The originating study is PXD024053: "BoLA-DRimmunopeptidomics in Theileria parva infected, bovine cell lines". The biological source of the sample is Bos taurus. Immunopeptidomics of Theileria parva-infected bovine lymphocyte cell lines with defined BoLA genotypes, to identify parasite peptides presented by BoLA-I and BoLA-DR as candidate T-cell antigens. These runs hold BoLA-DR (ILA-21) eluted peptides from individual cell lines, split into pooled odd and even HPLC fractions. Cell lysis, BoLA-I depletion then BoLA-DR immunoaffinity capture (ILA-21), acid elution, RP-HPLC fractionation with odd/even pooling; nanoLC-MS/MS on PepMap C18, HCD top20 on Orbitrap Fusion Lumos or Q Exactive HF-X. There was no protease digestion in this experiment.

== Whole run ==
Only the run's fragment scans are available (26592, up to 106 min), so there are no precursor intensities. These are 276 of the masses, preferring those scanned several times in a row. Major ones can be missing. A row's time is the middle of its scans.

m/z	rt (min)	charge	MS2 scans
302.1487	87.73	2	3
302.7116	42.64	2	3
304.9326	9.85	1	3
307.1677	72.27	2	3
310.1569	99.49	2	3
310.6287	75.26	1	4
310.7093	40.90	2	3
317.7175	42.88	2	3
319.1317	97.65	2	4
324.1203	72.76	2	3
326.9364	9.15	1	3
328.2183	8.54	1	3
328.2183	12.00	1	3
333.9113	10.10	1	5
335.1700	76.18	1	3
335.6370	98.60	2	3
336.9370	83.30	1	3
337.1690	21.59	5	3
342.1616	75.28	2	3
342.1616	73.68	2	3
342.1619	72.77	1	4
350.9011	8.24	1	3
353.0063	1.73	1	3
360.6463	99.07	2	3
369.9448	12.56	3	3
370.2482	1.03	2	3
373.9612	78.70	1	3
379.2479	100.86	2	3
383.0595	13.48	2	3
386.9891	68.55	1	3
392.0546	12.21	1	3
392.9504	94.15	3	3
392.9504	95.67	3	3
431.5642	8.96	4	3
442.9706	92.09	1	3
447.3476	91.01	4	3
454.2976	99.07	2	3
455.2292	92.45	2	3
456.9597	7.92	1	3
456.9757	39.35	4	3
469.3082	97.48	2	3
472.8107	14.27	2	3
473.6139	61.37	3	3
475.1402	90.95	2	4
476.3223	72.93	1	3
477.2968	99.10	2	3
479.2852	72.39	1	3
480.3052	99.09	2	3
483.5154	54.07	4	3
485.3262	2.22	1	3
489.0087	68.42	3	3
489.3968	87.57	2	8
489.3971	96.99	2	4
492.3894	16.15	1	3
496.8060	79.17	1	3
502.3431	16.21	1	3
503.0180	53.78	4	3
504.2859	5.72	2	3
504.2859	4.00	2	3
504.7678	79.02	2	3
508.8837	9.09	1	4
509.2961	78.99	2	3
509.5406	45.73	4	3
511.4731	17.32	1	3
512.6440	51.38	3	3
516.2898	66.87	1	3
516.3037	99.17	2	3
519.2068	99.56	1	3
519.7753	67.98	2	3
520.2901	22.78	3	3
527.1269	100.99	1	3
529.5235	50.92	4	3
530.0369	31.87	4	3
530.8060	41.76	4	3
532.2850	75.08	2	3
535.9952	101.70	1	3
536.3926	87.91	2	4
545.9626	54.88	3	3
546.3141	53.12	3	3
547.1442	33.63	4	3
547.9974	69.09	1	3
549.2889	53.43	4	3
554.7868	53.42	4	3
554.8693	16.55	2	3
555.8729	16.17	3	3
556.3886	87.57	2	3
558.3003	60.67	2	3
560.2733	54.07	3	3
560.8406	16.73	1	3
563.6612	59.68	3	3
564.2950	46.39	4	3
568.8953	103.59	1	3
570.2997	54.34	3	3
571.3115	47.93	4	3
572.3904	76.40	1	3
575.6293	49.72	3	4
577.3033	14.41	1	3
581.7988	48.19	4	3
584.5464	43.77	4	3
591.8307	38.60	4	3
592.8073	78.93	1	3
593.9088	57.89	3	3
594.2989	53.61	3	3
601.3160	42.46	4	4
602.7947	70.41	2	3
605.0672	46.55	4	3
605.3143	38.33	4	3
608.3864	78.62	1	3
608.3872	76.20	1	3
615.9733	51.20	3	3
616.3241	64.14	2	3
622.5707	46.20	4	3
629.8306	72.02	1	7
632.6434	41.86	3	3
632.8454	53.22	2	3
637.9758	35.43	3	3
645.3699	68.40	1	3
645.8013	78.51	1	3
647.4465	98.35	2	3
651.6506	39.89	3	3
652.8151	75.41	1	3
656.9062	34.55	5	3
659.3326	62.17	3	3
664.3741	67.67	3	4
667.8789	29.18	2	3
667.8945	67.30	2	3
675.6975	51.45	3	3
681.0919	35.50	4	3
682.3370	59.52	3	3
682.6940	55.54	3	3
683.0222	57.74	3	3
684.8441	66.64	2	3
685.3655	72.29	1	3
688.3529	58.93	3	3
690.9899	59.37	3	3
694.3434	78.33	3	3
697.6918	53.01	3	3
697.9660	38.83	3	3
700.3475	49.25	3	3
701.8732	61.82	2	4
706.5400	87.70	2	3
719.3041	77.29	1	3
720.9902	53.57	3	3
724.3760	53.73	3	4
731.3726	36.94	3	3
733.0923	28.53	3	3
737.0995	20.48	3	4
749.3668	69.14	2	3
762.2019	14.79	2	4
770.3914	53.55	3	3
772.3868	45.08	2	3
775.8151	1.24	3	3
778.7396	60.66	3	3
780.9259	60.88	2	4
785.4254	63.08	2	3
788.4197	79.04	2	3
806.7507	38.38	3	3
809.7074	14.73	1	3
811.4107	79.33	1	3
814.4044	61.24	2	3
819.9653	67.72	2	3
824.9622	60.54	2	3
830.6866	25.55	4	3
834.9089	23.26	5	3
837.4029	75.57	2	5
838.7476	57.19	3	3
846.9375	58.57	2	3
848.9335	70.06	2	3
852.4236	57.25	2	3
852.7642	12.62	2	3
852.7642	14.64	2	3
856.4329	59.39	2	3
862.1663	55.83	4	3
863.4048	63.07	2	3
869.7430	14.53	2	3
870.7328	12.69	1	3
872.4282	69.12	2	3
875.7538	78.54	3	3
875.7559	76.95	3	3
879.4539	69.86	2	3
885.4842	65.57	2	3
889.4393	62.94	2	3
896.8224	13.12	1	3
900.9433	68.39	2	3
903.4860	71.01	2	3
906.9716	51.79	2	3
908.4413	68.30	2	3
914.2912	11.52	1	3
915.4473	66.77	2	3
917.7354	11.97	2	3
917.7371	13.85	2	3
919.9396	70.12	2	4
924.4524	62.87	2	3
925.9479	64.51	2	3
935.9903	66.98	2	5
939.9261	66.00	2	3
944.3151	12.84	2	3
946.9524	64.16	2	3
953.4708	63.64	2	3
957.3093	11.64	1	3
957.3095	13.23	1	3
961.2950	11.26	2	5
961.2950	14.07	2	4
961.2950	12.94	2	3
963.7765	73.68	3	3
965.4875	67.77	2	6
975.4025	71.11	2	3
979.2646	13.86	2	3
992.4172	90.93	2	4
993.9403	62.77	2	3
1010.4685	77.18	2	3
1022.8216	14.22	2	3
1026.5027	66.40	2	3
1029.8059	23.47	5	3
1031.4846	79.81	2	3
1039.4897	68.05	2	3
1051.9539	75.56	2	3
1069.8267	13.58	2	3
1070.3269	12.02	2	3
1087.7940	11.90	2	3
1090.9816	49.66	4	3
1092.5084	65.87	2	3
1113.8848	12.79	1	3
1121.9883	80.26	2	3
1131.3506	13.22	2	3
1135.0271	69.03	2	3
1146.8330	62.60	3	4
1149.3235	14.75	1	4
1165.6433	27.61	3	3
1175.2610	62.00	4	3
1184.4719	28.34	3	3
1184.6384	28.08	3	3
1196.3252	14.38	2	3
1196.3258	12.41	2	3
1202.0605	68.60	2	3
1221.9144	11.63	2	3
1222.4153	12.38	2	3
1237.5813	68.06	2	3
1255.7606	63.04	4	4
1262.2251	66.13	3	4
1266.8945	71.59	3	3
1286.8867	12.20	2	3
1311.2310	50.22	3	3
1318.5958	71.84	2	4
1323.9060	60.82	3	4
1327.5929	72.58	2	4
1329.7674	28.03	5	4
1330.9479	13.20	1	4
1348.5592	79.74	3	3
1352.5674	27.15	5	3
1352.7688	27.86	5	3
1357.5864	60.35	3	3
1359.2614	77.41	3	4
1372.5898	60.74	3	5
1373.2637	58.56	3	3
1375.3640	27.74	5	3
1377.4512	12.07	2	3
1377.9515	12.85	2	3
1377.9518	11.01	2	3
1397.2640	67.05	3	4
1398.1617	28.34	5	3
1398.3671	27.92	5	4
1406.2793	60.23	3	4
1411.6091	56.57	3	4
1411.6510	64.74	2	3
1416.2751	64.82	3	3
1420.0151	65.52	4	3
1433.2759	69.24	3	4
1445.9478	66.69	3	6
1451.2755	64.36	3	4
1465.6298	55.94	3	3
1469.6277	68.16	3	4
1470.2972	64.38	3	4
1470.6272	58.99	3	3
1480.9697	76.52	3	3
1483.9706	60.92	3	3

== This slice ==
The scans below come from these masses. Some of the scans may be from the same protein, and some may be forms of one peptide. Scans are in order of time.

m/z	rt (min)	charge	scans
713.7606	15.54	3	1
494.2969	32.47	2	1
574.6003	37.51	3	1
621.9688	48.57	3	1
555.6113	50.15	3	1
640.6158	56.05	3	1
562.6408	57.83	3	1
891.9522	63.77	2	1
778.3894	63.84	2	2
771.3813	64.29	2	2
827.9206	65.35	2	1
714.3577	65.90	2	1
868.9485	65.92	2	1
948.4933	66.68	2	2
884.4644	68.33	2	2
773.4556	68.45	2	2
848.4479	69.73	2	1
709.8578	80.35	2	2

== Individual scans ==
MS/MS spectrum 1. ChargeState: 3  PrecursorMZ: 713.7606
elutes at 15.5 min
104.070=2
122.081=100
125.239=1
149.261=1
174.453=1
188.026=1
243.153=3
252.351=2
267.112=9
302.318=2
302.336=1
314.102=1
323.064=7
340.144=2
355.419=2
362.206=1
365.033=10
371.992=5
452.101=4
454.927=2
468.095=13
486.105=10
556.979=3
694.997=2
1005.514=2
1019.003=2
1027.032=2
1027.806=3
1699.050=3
Sequence: none found

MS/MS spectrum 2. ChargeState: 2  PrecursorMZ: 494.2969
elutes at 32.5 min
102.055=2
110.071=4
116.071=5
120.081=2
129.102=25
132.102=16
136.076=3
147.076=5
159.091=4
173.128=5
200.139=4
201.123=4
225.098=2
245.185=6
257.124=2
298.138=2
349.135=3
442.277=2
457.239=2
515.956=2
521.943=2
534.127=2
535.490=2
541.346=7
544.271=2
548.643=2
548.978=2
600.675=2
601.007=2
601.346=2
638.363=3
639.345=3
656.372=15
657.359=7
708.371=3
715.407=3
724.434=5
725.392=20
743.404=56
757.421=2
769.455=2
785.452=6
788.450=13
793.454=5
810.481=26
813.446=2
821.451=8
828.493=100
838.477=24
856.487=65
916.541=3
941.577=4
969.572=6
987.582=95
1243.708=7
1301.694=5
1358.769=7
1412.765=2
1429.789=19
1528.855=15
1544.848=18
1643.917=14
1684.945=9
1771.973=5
Sequence: AKKNVDSIL [0.98]
Source protein: Mortality factor 4 like 1 (MORF4L1, A0A3Q1LL49)
Peaks accounted for: 132.102 (y1) | 245.185 (y2) | 788.450 (y7) | 916.541 (y8) | 200.139 (b2) | 442.277 (b4) | 541.346 (b5) | 656.372 (b6) | 743.404 (b7) | 856.487 (b8) | 638.363 (b6-H2O) | 639.345 (b6-NH3) | 725.392 (b7-H2O) | 838.477 (b8-H2O) | 715.407 (a7) | 828.493 (a8) | 987.582 (precursor) | 457.239 (int. KNVD)

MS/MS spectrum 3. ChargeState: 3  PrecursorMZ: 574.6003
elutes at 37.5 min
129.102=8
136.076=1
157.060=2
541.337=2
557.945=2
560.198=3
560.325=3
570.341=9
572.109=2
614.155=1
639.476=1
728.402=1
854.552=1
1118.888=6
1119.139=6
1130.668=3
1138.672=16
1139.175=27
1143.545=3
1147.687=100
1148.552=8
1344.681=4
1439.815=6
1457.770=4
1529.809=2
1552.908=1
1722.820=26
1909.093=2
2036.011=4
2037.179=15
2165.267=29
Sequence: none found

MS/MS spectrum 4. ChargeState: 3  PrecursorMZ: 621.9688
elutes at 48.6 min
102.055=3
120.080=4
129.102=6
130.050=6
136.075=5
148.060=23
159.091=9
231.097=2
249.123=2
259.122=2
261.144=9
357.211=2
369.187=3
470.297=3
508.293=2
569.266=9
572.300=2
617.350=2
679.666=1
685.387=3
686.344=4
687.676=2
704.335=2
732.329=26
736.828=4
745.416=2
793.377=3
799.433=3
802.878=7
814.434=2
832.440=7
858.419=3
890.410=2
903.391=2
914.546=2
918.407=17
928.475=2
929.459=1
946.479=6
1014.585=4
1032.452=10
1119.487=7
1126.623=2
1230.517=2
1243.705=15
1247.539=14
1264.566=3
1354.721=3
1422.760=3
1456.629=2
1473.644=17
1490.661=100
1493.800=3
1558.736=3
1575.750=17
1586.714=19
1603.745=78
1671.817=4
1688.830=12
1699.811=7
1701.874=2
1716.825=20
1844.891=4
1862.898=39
Sequence: RPDAEYWNSQKDILE [0.50] / RPDAEYWNSQKDLLE [0.50]
These differ only by I and L, which have the same mass.
Source protein: MHC class II antigen (BoLA-DQB1, R4ULR1)
Peaks accounted for (best match): 148.060 (y1) | 261.144 (y2) | 617.350 (y5) | 832.440 (y7) | 946.479 (y8) | 369.187 (b3) | 569.266 (b5) | 732.329 (b6) | 918.407 (b7) | 1032.452 (b8) | 1119.487 (b9) | 1247.539 (b10) | 1490.661 (b12) | 1603.745 (b13) | 1716.825 (b14) | 130.050 (y1-H2O) | 814.434 (y7-H2O) | 928.475 (y8-H2O) | 929.459 (y8-NH3) | 1230.517 (b10-NH3) | 1473.644 (b12-NH3) | 736.828 (b12-H2O 2+) | 1586.714 (b13-NH3) | 793.377 (b13-H2O 2+) | 1699.811 (b14-NH3) | 704.335 (a6) | 890.410 (a7) | 1575.750 (a13) | 1688.830 (a14) | 357.211 (int. KDI) | 470.297 (int. KDIL) | 102.055 (E immonium) | 136.075 (Y immonium) | 159.091 (W immonium)

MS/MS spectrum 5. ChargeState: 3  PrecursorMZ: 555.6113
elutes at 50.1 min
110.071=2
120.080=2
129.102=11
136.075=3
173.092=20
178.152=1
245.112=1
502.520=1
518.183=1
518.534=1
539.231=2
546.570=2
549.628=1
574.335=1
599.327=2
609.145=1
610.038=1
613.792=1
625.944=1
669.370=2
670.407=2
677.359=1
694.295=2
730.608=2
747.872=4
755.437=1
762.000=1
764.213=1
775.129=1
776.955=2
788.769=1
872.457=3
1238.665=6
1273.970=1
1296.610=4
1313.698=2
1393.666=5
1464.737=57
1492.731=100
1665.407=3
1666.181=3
Sequence: AGRDYMVFERAPVPG [0.90]
Peaks accounted for: 173.092 (y2) | 872.457 (y8) | 694.295 (b6) | 1296.610 (b11) | 1393.666 (b12) | 1492.731 (b13) | 1464.737 (a13) | 120.080 (F immonium) | 136.075 (Y immonium)

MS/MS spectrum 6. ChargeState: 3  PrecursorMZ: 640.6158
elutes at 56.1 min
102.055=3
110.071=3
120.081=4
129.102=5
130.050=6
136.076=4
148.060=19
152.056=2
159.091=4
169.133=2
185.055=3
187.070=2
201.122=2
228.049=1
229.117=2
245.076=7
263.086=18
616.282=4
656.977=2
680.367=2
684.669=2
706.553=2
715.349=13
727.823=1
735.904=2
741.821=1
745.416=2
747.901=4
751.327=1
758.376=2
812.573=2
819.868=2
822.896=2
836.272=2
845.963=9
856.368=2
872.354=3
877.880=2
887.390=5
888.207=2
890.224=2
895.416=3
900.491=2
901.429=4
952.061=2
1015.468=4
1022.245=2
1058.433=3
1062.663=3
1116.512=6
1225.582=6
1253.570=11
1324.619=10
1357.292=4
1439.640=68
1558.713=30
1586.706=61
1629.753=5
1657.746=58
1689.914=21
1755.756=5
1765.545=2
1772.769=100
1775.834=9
Sequence: SDRAWVWNTHADFADE [0.99]
Source protein: Ran-specific GTPase-activating protein (RANBP1, Q3T0M7)
Peaks accounted for: 148.060 (y1) | 263.086 (y2) | 616.282 (b5) | 715.349 (b6) | 901.429 (b7) | 1015.468 (b8) | 1116.512 (b9) | 1253.570 (b10) | 1324.619 (b11) | 1439.640 (b12) | 1586.706 (b13) | 1657.746 (b14) | 1772.769 (b15) | 130.050 (y1-H2O) | 245.076 (y2-H2O) | 185.055 (b2-H2O) | 1755.756 (b15-NH3) | 877.880 (b15-H2O 2+) | 1225.582 (a10) | 1558.713 (a13) | 1629.753 (a14) | 187.070 (int. AD) | 102.055 (E immonium) | 110.071 (H immonium) | 120.081 (F immonium) | 159.091 (W immonium)

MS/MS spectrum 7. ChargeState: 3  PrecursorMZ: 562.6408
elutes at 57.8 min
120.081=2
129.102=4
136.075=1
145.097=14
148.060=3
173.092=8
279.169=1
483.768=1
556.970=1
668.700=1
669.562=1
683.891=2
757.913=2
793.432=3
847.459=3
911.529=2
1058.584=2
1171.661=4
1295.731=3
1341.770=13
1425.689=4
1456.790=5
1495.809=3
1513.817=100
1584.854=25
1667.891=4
Sequence: TAGDGLIELRKLEAAE [0.90]
Source protein: Prohibitin 1 (PHB1, Q3T165)
Peaks accounted for: 148.060 (y1) | 1058.584 (y9) | 1171.661 (y10) | 1341.770 (y12) | 1456.790 (y13) | 1513.817 (y14) | 1584.854 (y15) | 173.092 (b2) | 911.529 (y8-H2O) | 1495.809 (y14-H2O) | 145.097 (a2)

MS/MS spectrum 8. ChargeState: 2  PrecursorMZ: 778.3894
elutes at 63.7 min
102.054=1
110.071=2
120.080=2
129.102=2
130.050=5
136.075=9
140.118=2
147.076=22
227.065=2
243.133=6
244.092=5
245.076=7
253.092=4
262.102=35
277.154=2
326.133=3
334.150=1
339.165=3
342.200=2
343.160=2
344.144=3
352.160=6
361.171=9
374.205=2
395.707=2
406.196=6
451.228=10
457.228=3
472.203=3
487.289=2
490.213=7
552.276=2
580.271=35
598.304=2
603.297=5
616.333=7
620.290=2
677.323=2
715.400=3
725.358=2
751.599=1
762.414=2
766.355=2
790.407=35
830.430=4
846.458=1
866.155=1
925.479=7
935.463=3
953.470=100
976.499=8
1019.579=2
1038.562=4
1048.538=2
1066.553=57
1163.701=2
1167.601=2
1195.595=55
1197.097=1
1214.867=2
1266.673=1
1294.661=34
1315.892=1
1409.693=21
Sequence: HDVVEPLYIEVDQ [0.99]
Source protein: UDP-glucuronic acid decarboxylase 1 (UXS1, A0AAA9T394)
Peaks accounted for: 147.076 (y1) | 262.102 (y2) | 361.171 (y3) | 490.213 (y4) | 603.297 (y5) | 766.355 (y6) | 976.499 (y8) | 253.092 (b2) | 352.160 (b3) | 451.228 (b4) | 580.271 (b5) | 677.323 (b6) | 339.165 (b6 2+) | 790.407 (b7) | 395.707 (b7 2+) | 953.470 (b8) | 1066.553 (b9) | 1195.595 (b10) | 598.304 (b10 2+) | 1294.661 (b11) | 1409.693 (b12) | 130.050 (y1-NH3) | 244.092 (y2-H2O) | 245.076 (y2-NH3) | 343.160 (y3-H2O) | 344.144 (y3-NH3) | 472.203 (y4-H2O) | 334.150 (b3-H2O) | 935.463 (b8-H2O) | 1048.538 (b9-H2O) | 552.276 (a5) | 762.414 (a7) | 925.479 (a8) | 1038.562 (a9) | 1167.601 (a10) | 1266.673 (a11) | 243.133 (int. IE) | 277.154 (int. LY) | 342.200 (int. IEV) | 374.205 (int. PLY) | 406.196 (int. YIE) | 457.228 (int. IEVD) | 487.289 (int. PLYI) | 616.333 (int. PLYIE) | 715.400 (int. PLYIEV) | 102.054 (E immonium) | 110.071 (H immonium) | 136.075 (Y immonium)

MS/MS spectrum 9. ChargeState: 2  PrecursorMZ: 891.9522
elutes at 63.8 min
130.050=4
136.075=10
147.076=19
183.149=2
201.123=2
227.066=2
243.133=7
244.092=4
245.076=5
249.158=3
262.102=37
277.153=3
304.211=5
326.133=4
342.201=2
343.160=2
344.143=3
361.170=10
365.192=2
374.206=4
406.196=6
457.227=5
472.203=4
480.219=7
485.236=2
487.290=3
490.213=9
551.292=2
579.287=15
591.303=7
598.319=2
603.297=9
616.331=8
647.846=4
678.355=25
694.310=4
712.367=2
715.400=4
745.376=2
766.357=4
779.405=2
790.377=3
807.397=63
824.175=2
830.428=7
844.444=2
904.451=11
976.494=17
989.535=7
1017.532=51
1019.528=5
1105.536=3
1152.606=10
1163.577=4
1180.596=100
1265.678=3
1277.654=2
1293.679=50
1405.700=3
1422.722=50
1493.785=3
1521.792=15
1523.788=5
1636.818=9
Compared with scan 8, the neutral mass is about 227.13 Da heavier. Shared peaks include that scan's y1, y2, y3, y4, y5, y6 and y8. Moved by the same mass: scan 8's b2 to 480.219 (b4 here), b3 to 579.287 (b5 here), b4 to 678.355 (b6 here), b5 to 807.397 (b7 here), b6 to 904.451 (b8 here).
Sequence: INHDVVEPLYIEVDQ [0.99]
Source protein: UDP-glucuronic acid decarboxylase 1 (UXS1, A0AAA9T394)
Peaks accounted for: 147.076 (y1) | 262.102 (y2) | 361.170 (y3) | 490.213 (y4) | 603.297 (y5) | 766.357 (y6) | 976.494 (y8) | 1105.536 (y9) | 365.192 (b3) | 480.219 (b4) | 579.287 (b5) | 678.355 (b6) | 807.397 (b7) | 904.451 (b8) | 1017.532 (b9) | 1180.596 (b10) | 1293.679 (b11) | 1422.722 (b12) | 1521.792 (b13) | 1636.818 (b14) | 130.050 (y1-NH3) | 244.092 (y2-H2O) | 245.076 (y2-NH3) | 343.160 (y3-H2O) | 344.143 (y3-NH3) | 472.203 (y4-H2O) | 790.377 (b7-NH3) | 1163.577 (b10-NH3) | 1405.700 (b12-NH3) | 551.292 (a5) | 779.405 (a7) | 989.535 (a9) | 1152.606 (a10) | 1265.678 (a11) | 1493.785 (a13) | 243.133 (int. IE) | 249.158 (int. LY-CO) | 277.153 (int. LY) | 342.201 (int. IEV) | 374.206 (int. PLY) | 406.196 (int. YIE) | 457.227 (int. IEVD) | 487.290 (int. PLYI) | 616.331 (int. PLYIE) | 715.400 (int. PLYIEV) | 136.075 (Y immonium)

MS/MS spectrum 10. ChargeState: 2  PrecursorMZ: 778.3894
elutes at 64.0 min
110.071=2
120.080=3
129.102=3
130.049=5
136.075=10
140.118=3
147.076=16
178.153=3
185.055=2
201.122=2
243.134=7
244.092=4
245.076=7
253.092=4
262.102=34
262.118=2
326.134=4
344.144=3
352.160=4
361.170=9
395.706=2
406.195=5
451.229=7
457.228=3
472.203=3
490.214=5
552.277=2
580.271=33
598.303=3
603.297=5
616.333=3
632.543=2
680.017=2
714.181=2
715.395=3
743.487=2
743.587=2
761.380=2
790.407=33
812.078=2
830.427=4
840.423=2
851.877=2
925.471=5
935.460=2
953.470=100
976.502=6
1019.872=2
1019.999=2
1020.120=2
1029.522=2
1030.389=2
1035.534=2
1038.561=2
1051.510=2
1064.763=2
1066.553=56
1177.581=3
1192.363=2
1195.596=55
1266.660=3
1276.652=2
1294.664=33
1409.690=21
Same precursor as scan 8 and at about the same time. Recurring here: scan 8's b11, b12, y1, y2, y3, y4, y5 and y8.
Sequence: HDVVEPLYIEVDQ [0.99]
Source protein: UDP-glucuronic acid decarboxylase 1 (UXS1, A0AAA9T394)
Peaks accounted for: 147.076 (y1) | 262.102 (y2) | 361.170 (y3) | 490.214 (y4) | 603.297 (y5) | 976.502 (y8) | 253.092 (b2) | 352.160 (b3) | 451.229 (b4) | 580.271 (b5) | 790.407 (b7) | 395.706 (b7 2+) | 953.470 (b8) | 1066.553 (b9) | 1195.596 (b10) | 598.303 (b10 2+) | 1294.664 (b11) | 1409.690 (b12) | 130.049 (y1-NH3) | 244.092 (y2-H2O) | 245.076 (y2-NH3) | 344.144 (y3-NH3) | 472.203 (y4-H2O) | 935.460 (b8-H2O) | 1177.581 (b10-H2O) | 1276.652 (b11-H2O) | 552.277 (a5) | 925.471 (a8) | 1038.561 (a9) | 243.134 (int. IE) | 406.195 (int. YIE) | 457.228 (int. IEVD) | 616.333 (int. PLYIE) | 715.395 (int. PLYIEV) | 110.071 (H immonium) | 136.075 (Y immonium)

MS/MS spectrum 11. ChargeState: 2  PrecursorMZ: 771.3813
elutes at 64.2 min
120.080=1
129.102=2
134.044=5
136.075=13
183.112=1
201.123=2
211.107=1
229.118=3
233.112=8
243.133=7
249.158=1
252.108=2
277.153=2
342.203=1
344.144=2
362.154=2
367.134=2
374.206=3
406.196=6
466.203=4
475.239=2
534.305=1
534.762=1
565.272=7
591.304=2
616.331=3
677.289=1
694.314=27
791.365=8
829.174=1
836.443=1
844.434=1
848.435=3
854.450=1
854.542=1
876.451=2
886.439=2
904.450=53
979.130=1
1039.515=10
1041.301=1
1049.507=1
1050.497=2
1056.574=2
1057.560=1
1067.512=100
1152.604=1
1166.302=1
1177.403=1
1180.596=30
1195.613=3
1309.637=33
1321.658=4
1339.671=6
Sequence: NHDVVEPLYIEVD [0.99]
Source protein: UDP-glucuronic acid decarboxylase 1 (UXS1, A0AAA9T394)
Peaks accounted for: 134.044 (y1) | 233.112 (y2) | 362.154 (y3) | 475.239 (y4) | 848.435 (y7) | 252.108 (b2) | 367.134 (b3) | 466.203 (b4) | 565.272 (b5) | 694.314 (b6) | 791.365 (b7) | 904.450 (b8) | 1067.512 (b9) | 1180.596 (b10) | 1309.637 (b11) | 344.144 (y3-H2O) | 677.289 (b6-NH3) | 886.439 (b8-H2O) | 1049.507 (b9-H2O) | 876.451 (a8) | 1039.515 (a9) | 1152.604 (a10) | 201.123 (int. VE-CO) | 211.107 (int. VE-H2O) | 229.118 (int. VE) | 243.133 (int. IE) | 249.158 (int. LY-CO) | 277.153 (int. LY) | 342.203 (int. IEV) | 374.206 (int. PLY) | 406.196 (int. YIE) | 616.331 (int. PLYIE) | 136.075 (Y immonium)

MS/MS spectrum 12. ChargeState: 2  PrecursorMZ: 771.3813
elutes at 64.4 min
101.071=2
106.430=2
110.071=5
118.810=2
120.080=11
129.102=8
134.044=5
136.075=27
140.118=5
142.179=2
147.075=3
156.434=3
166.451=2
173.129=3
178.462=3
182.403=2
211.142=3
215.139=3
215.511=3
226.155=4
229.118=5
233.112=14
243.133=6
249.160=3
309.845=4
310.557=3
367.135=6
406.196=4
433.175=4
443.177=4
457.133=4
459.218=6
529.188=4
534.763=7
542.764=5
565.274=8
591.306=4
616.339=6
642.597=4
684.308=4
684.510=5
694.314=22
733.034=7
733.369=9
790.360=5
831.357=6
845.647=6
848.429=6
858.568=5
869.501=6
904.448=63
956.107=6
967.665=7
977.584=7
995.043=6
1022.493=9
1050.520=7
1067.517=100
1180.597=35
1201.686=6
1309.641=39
Same precursor as scan 11 and at about the same time. Shared peaks include scan 11's b6, b8, b9, b10, b11, y1, y2 and y7.
Sequence: NHDVVEPLYIEVD [0.99]
Source protein: UDP-glucuronic acid decarboxylase 1 (UXS1, A0AAA9T394)
Peaks accounted for: 134.044 (y1) | 233.112 (y2) | 848.429 (y7) | 367.135 (b3) | 565.274 (b5) | 694.314 (b6) | 904.448 (b8) | 1067.517 (b9) | 1180.597 (b10) | 1309.641 (b11) | 733.369 (y6-H2O) | 211.142 (int. PL) | 215.139 (int. IE-CO) | 229.118 (int. VE) | 243.133 (int. IE) | 406.196 (int. YIE) | 110.071 (H immonium) | 136.075 (Y immonium)

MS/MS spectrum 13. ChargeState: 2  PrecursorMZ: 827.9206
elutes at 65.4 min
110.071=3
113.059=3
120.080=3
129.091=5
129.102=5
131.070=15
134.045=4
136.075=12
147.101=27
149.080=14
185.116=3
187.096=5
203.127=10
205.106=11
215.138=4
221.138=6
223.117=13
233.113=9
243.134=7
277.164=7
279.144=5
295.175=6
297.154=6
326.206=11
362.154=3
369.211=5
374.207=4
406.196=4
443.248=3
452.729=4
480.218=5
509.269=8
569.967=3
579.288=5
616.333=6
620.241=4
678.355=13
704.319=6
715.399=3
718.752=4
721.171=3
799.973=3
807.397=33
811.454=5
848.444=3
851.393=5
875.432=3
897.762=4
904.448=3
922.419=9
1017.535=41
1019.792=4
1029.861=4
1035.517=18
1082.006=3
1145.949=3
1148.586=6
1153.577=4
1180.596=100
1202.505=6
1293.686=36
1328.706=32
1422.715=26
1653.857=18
Compared with scan 11, the neutral mass is about 113.08 Da heavier. Recurring here: scan 11's y1, y2, y3 and y7. Shifted by that mass: scan 11's b3 to 480.218 (b4 here), b4 to 579.288 (b5 here), b5 to 678.355 (b6 here), b6 to 807.397 (b7 here), b7 to 904.448 (b8 here).
Sequence: INHDVVEPLYIEVD [0.99]
Source protein: UDP-glucuronic acid decarboxylase 1 (UXS1, A0AAA9T394)
Peaks accounted for: 134.045 (y1) | 233.113 (y2) | 362.154 (y3) | 848.444 (y7) | 480.218 (b4) | 579.288 (b5) | 678.355 (b6) | 807.397 (b7) | 904.448 (b8) | 452.729 (b8 2+) | 1017.535 (b9) | 509.269 (b9 2+) | 1180.596 (b10) | 1293.686 (b11) | 1422.715 (b12) | 215.138 (int. IE-CO) | 243.134 (int. IE) | 374.207 (int. PLY) | 406.196 (int. YIE) | 616.333 (int. PLYIE) | 715.399 (int. PLYIEV) | 110.071 (H immonium) | 136.075 (Y immonium)

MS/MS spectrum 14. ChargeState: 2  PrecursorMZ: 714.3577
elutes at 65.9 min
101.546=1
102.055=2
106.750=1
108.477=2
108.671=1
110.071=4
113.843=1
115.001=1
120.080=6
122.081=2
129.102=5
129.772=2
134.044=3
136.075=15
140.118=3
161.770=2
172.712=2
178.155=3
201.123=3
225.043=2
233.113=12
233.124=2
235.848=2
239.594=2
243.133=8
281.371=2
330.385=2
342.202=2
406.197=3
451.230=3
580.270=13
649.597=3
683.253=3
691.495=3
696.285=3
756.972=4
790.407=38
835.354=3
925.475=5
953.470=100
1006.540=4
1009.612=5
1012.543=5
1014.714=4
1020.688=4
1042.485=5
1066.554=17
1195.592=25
Relative to scan 11, this peptide measures about 114.05 Da lighter. Shared peaks include that scan's y1 and y2. Shifted by that mass: scan 11's b5 to 451.230 (b4 here), b6 to 580.270 (b5 here), b8 to 790.407 (b7 here), b9 to 953.470 (b8 here), b10 to 1066.554 (b9 here).
Sequence: HDVVEPLYIEVD [0.99]
Source protein: UDP-glucuronic acid decarboxylase 1 (UXS1, A0AAA9T394)
Peaks accounted for: 134.044 (y1) | 233.113 (y2) | 451.230 (b4) | 580.270 (b5) | 790.407 (b7) | 953.470 (b8) | 1066.554 (b9) | 1195.592 (b10) | 925.475 (a8) | 243.133 (int. IE) | 342.202 (int. IEV) | 406.197 (int. YIE) | 102.055 (E immonium) | 110.071 (H immonium) | 136.075 (Y immonium)

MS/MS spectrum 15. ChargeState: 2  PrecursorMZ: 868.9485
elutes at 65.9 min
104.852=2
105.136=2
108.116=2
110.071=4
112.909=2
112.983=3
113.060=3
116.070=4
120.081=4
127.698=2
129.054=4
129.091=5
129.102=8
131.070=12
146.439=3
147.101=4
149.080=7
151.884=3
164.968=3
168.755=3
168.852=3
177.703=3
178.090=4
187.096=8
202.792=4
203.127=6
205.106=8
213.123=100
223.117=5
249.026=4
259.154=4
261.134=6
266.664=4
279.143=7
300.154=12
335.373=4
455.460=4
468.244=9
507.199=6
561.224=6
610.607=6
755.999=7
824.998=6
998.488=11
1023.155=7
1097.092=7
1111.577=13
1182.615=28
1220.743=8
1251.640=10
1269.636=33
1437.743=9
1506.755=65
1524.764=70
Sequence: IEVDQIYHLASPASPP [0.90]
Source protein: UDP-glucuronic acid decarboxylase 1 (UXS1, A0AAA9T394)
Peaks accounted for: 116.070 (y1) | 213.123 (y2) | 300.154 (y3) | 468.244 (y5) | 998.488 (b8) | 1111.577 (b9) | 1182.615 (b10) | 1269.636 (b11) | 1437.743 (b13) | 1524.764 (b14) | 1251.640 (b11-H2O) | 1506.755 (b14-H2O) | 110.071 (H immonium)

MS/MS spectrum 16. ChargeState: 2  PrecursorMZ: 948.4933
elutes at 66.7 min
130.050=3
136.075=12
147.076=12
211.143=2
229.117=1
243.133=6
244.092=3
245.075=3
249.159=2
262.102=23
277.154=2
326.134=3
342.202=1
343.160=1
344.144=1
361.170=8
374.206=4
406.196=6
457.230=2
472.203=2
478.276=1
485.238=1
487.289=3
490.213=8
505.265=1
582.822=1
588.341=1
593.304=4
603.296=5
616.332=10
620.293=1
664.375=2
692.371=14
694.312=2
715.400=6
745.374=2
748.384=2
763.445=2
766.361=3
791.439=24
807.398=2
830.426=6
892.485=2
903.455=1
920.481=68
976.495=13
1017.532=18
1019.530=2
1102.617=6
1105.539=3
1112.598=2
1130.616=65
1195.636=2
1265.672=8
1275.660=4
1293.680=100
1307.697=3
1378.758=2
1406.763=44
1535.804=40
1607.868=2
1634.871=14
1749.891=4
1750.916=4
Relative to scan 9, the neutral mass is about 113.08 Da heavier. The peaks in common include that scan's y1, y2, y3, y4, y5, y6, y8 and y9. Moved by the same mass: scan 9's b3 to 478.276 (b4 here), b4 to 593.304 (b5 here), b5 to 692.371 (b6 here), b6 to 791.439 (b7 here), b7 to 920.481 (b8 here).
Sequence: LINHDVVEPLYIEVDQ [0.99]
Source protein: UDP-glucuronic acid decarboxylase 1 (UXS1, A0AAA9T394)
Peaks accounted for: 147.076 (y1) | 262.102 (y2) | 361.170 (y3) | 490.213 (y4) | 603.296 (y5) | 766.361 (y6) | 976.495 (y8) | 1105.539 (y9) | 478.276 (b4) | 593.304 (b5) | 692.371 (b6) | 791.439 (b7) | 920.481 (b8) | 1017.532 (b9) | 1130.616 (b10) | 1293.680 (b11) | 1406.763 (b12) | 1535.804 (b13) | 1634.871 (b14) | 1749.891 (b15) | 130.050 (y1-NH3) | 244.092 (y2-H2O) | 245.075 (y2-NH3) | 343.160 (y3-H2O) | 344.144 (y3-NH3) | 472.203 (y4-H2O) | 903.455 (b8-NH3) | 1112.598 (b10-H2O) | 1275.660 (b11-H2O) | 664.375 (a6) | 763.445 (a7) | 892.485 (a8) | 1102.617 (a10) | 211.143 (int. PL) | 229.117 (int. VE) | 243.133 (int. IE) | 249.159 (int. LY-CO) | 277.154 (int. LY) | 342.202 (int. IEV) | 374.206 (int. PLY) | 406.196 (int. YIE) | 457.230 (int. IEVD) | 487.289 (int. PLYI) | 505.265 (int. YIEV) | 616.332 (int. PLYIE) | 715.400 (int. PLYIEV) | 136.075 (Y immonium)

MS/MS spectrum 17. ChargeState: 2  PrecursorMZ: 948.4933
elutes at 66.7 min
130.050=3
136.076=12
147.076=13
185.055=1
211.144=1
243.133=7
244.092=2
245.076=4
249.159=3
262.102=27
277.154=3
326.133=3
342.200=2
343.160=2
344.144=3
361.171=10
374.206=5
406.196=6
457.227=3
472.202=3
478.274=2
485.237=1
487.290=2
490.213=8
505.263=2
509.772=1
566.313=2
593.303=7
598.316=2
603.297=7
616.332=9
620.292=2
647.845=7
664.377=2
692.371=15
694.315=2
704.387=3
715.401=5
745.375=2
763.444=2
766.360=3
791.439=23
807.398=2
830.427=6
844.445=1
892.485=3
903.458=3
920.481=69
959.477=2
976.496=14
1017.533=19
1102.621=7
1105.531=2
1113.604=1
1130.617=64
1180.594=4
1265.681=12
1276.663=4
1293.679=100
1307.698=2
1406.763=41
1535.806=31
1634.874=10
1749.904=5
The same precursor as scan 16 and at about the same time. Shared peaks include scan 16's y1, y2, y3, y4, y5, y6, y8 and y9.
Sequence: LINHDVVEPLYIEVDQ [0.99]
Source protein: UDP-glucuronic acid decarboxylase 1 (UXS1, A0AAA9T394)
Peaks accounted for: 147.076 (y1) | 262.102 (y2) | 361.171 (y3) | 490.213 (y4) | 603.297 (y5) | 766.360 (y6) | 976.496 (y8) | 1105.531 (y9) | 478.274 (b4) | 593.303 (b5) | 692.371 (b6) | 791.439 (b7) | 920.481 (b8) | 1017.533 (b9) | 1130.617 (b10) | 1293.679 (b11) | 1406.763 (b12) | 1535.806 (b13) | 1634.874 (b14) | 1749.904 (b15) | 130.050 (y1-NH3) | 244.092 (y2-H2O) | 245.076 (y2-NH3) | 343.160 (y3-H2O) | 344.144 (y3-NH3) | 472.202 (y4-H2O) | 959.477 (y8-NH3) | 903.458 (b8-NH3) | 1276.663 (b11-NH3) | 664.377 (a6) | 763.444 (a7) | 892.485 (a8) | 1102.621 (a10) | 1265.681 (a11) | 211.144 (int. PL) | 243.133 (int. IE) | 249.159 (int. LY-CO) | 277.154 (int. LY) | 342.200 (int. IEV) | 374.206 (int. PLY) | 406.196 (int. YIE) | 457.227 (int. IEVD) | 487.290 (int. PLYI) | 505.263 (int. YIEV) | 616.332 (int. PLYIE) | 715.401 (int. PLYIEV) | 136.076 (Y immonium)

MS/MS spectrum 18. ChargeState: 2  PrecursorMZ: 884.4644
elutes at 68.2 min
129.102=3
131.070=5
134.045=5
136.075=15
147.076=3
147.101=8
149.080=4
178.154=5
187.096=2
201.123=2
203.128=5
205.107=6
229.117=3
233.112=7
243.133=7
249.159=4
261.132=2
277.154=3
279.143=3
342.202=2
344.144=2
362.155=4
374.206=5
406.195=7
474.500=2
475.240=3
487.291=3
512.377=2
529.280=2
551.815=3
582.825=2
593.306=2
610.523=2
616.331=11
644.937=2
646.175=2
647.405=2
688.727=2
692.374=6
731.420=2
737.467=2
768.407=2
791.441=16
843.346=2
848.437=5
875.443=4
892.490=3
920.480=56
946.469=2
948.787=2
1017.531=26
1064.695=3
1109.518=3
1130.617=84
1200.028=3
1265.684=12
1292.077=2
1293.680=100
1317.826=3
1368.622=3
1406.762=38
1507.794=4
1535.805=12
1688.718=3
Against scan 13, the neutral mass is about 113.09 Da heavier. The peaks in common include that scan's y1, y2, y3 and y7. Shifted by that mass: that scan's b4 to 593.306 (b5 here), b5 to 692.374 (b6 here), b6 to 791.441 (b7 here), b7 to 920.480 (b8 here), b8 to 1017.531 (b9 here).
Sequence: LINHDVVEPLYIEVD [0.99]
Source protein: UDP-glucuronic acid decarboxylase 1 (UXS1, A0AAA9T394)
Peaks accounted for: 134.045 (y1) | 233.112 (y2) | 362.155 (y3) | 475.240 (y4) | 848.437 (y7) | 593.306 (b5) | 692.374 (b6) | 791.441 (b7) | 920.480 (b8) | 1017.531 (b9) | 1130.617 (b10) | 1293.680 (b11) | 1406.762 (b12) | 1535.805 (b13) | 768.407 (b13 2+) | 344.144 (y3-H2O) | 892.490 (a8) | 1265.684 (a11) | 201.123 (int. VE-CO) | 229.117 (int. VE) | 243.133 (int. IE) | 249.159 (int. LY-CO) | 277.154 (int. LY) | 342.202 (int. IEV) | 374.206 (int. PLY) | 406.195 (int. YIE) | 487.291 (int. PLYI) | 616.331 (int. PLYIE) | 136.075 (Y immonium)

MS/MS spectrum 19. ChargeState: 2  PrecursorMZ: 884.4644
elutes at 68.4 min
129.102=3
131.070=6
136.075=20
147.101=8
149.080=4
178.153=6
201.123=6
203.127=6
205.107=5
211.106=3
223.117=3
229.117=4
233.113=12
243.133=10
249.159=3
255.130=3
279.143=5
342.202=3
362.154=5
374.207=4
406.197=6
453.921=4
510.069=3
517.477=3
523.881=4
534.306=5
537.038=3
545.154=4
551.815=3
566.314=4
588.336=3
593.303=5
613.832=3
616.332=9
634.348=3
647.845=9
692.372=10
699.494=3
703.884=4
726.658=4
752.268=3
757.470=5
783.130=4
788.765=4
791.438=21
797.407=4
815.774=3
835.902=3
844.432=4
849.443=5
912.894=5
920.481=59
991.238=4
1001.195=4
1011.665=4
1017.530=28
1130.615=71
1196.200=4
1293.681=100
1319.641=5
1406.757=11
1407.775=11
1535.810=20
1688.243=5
The same precursor as scan 18 and at about the same time. The peaks in common include scan 18's b8, b9, b10, b11, b12, b13, y2 and y3.
Sequence: LINHDVVEPLYIEVD [0.99]
Source protein: UDP-glucuronic acid decarboxylase 1 (UXS1, A0AAA9T394)
Peaks accounted for: 233.113 (y2) | 362.154 (y3) | 593.303 (b5) | 692.372 (b6) | 791.438 (b7) | 920.481 (b8) | 1017.530 (b9) | 1130.615 (b10) | 1293.681 (b11) | 1406.757 (b12) | 703.884 (b12 2+) | 1535.810 (b13) | 201.123 (int. VE-CO) | 211.106 (int. VE-H2O) | 229.117 (int. VE) | 243.133 (int. IE) | 342.202 (int. IEV) | 374.207 (int. PLY) | 406.197 (int. YIE) | 616.332 (int. PLYIE) | 136.075 (Y immonium)

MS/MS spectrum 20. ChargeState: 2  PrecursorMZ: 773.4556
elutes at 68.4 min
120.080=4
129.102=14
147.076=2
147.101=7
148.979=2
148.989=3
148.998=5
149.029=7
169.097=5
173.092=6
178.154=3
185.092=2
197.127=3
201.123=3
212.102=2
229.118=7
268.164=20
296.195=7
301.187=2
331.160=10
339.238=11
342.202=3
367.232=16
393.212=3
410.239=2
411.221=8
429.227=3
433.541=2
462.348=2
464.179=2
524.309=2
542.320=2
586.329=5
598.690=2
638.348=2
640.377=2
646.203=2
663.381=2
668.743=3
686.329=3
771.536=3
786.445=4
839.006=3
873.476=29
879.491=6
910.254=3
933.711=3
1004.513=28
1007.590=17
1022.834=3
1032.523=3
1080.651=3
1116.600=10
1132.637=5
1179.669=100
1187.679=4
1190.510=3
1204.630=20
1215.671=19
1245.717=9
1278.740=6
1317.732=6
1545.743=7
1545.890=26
Sequence: APVVPQALIDQLKPG [0.99]
Source protein: Protein-L-isoaspartate(D-aspartate) O-methyltransferase (PCMT1, P15246)
Peaks accounted for: 173.092 (y2) | 301.187 (y3) | 1179.669 (y11) | 1278.740 (y12) | 169.097 (b2) | 268.164 (b3) | 367.232 (b4) | 663.381 (b7) | 1132.637 (b11) | 1245.717 (b12) | 339.238 (a4) | 1545.890 (precursor) | 296.195 (int. PVV) | 410.239 (int. PQAL) | 638.348 (int. PQALID)
Another precursor seems to contribute: EVISLMSSLRVPSQ, 2+, precursor 773.42. Ions: 147.076 (y1) | 229.118 (b2) | 331.160 (y3) | 342.202 (b3) | 542.320 (b5) | 586.329 (y5) | 786.445 (y7) | 873.476 (y8) | 1004.513 (y9) | 1116.600 (b10) | 1204.630 (y11) | 1215.671 (b11)

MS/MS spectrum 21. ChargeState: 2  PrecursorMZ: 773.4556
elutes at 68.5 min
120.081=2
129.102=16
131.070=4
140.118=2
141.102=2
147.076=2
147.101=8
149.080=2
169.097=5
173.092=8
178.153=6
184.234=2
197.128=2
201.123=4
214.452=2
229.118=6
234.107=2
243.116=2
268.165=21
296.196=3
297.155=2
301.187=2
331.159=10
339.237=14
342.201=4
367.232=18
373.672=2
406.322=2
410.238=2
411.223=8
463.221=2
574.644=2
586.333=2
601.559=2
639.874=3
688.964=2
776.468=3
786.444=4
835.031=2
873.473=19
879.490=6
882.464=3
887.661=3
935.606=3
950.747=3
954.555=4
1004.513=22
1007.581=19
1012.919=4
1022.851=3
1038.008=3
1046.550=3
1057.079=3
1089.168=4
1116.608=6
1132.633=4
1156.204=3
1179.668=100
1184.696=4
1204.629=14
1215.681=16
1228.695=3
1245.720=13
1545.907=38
Same precursor as scan 20 and at about the same time. The peaks in common include that scan's b2, b3, b4, b11, b12, y2, y3 and y11.
Sequence: APVVPQALIDQLKPG [0.99]
Source protein: Protein-L-isoaspartate(D-aspartate) O-methyltransferase (PCMT1, P15246)
Peaks accounted for: 173.092 (y2) | 301.187 (y3) | 954.555 (y9) | 1179.668 (y11) | 639.874 (y12 2+) | 169.097 (b2) | 268.165 (b3) | 367.232 (b4) | 776.468 (b8) | 1132.633 (b11) | 1245.720 (b12) | 1228.695 (b12-NH3) | 141.102 (a2) | 339.237 (a4) | 296.196 (int. PVV) | 297.155 (int. PQA) | 410.238 (int. PQAL)
Another precursor seems to contribute: EVISLMSSLRVPSQ, 2+, precursor 773.42. Ions: 147.076 (y1) | 229.118 (b2) | 234.107 (y2) | 331.159 (y3) | 342.201 (b3) | 586.333 (y5) | 786.444 (y7) | 873.473 (y8) | 1004.513 (y9) | 1116.608 (b10) | 1204.629 (y11) | 1215.681 (b11)

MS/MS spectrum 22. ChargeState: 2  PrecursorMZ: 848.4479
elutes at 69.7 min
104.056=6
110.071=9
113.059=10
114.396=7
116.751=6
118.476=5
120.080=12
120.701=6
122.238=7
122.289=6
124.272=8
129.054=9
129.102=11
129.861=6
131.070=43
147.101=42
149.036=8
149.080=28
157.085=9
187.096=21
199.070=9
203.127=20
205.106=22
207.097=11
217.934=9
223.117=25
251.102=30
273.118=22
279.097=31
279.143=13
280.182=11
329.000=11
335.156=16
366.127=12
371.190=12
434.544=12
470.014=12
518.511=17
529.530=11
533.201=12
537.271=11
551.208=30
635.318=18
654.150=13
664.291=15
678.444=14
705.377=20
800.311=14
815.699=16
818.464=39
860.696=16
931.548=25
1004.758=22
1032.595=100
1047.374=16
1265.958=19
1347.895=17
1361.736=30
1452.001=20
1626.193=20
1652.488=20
Sequence: DYSGQITLLKLEQST [0.99]
Source protein: WD repeat and FYVE domain-containing protein 1 (WDFY1, Q2KIY3)
Peaks accounted for: 207.097 (y2) | 335.156 (y3) | 705.377 (y6) | 818.464 (y7) | 931.548 (y8) | 1032.595 (y9) | 279.097 (b2) | 366.127 (b3) | 551.208 (b5) | 664.291 (b6) | 1361.736 (b12) | 533.201 (b5-H2O) | 251.102 (a2) | 273.118 (int. SGQ) | 371.190 (int. LEQ)

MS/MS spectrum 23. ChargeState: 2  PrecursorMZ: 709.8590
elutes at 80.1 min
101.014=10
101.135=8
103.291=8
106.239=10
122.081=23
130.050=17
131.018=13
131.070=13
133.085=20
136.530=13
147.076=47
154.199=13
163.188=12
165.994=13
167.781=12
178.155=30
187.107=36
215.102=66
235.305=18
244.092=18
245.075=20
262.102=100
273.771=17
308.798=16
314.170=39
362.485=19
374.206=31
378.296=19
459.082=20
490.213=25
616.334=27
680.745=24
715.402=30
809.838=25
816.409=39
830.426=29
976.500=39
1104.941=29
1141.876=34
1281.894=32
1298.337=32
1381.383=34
Relative to scan 8, the neutral mass is about 137.06 Da lighter. The peaks in common include that scan's y1, y2, y4 and y8. Shifted by that mass: that scan's b3 to 215.102 (b2 here), b4 to 314.170 (b3 here), b8 to 816.409 (b7 here).
Sequence: DVVEPLYIEVDQ [0.99]
Source protein: UDP-glucuronic acid decarboxylase 1 (UXS1, A0AAA9T394)
Peaks accounted for: 147.076 (y1) | 262.102 (y2) | 490.213 (y4) | 976.500 (y8) | 215.102 (b2) | 314.170 (b3) | 816.409 (b7) | 130.050 (y1-NH3) | 244.092 (y2-H2O) | 245.075 (y2-NH3) | 187.107 (a2) | 374.206 (int. PLY) | 616.334 (int. PLYIE) | 715.402 (int. PLYIEV)

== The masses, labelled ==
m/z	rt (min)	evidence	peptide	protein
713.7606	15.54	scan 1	unknown	-
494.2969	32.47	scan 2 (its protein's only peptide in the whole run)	AKKNVDSIL	MORF4L1 (rests on one peptide)
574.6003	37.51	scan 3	unknown	-
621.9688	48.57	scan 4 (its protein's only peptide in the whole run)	RPDAEYWNSQKDILE (I or L uncertain)	BoLA-DQB1 (rests on one peptide)
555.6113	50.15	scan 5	AGRDYMVFERAPVPG	-
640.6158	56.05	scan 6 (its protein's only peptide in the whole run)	SDRAWVWNTHADFADE	RANBP1 (rests on one peptide)
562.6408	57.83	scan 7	TAGDGLIELRKLEAAE	PHB1
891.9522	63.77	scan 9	INHDVVEPLYIEVDQ	UXS1
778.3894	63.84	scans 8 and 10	HDVVEPLYIEVDQ	UXS1
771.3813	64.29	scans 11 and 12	NHDVVEPLYIEVD	UXS1
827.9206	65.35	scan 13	INHDVVEPLYIEVD	UXS1
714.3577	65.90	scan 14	HDVVEPLYIEVD	UXS1
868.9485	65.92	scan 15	IEVDQIYHLASPASPP	UXS1
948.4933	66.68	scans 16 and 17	LINHDVVEPLYIEVDQ	UXS1
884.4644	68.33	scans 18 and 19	LINHDVVEPLYIEVD	UXS1
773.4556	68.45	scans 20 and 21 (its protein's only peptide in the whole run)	APVVPQALIDQLKPG	PCMT1 (rests on one peptide)
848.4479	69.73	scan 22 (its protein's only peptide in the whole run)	DYSGQITLLKLEQST	WDFY1 (rests on one peptide)
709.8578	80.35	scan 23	DVVEPLYIEVDQ	UXS1

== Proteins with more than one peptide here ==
- Scans 8, 9, 10, 11, 12, 13, 14, 15, 16, 17, 18, 19 and 23: 9 peptides of UDP-glucuronic acid decarboxylase 1 (UXS1, A0AAA9T394). These scans cover residues 140-166 of its 433 residues.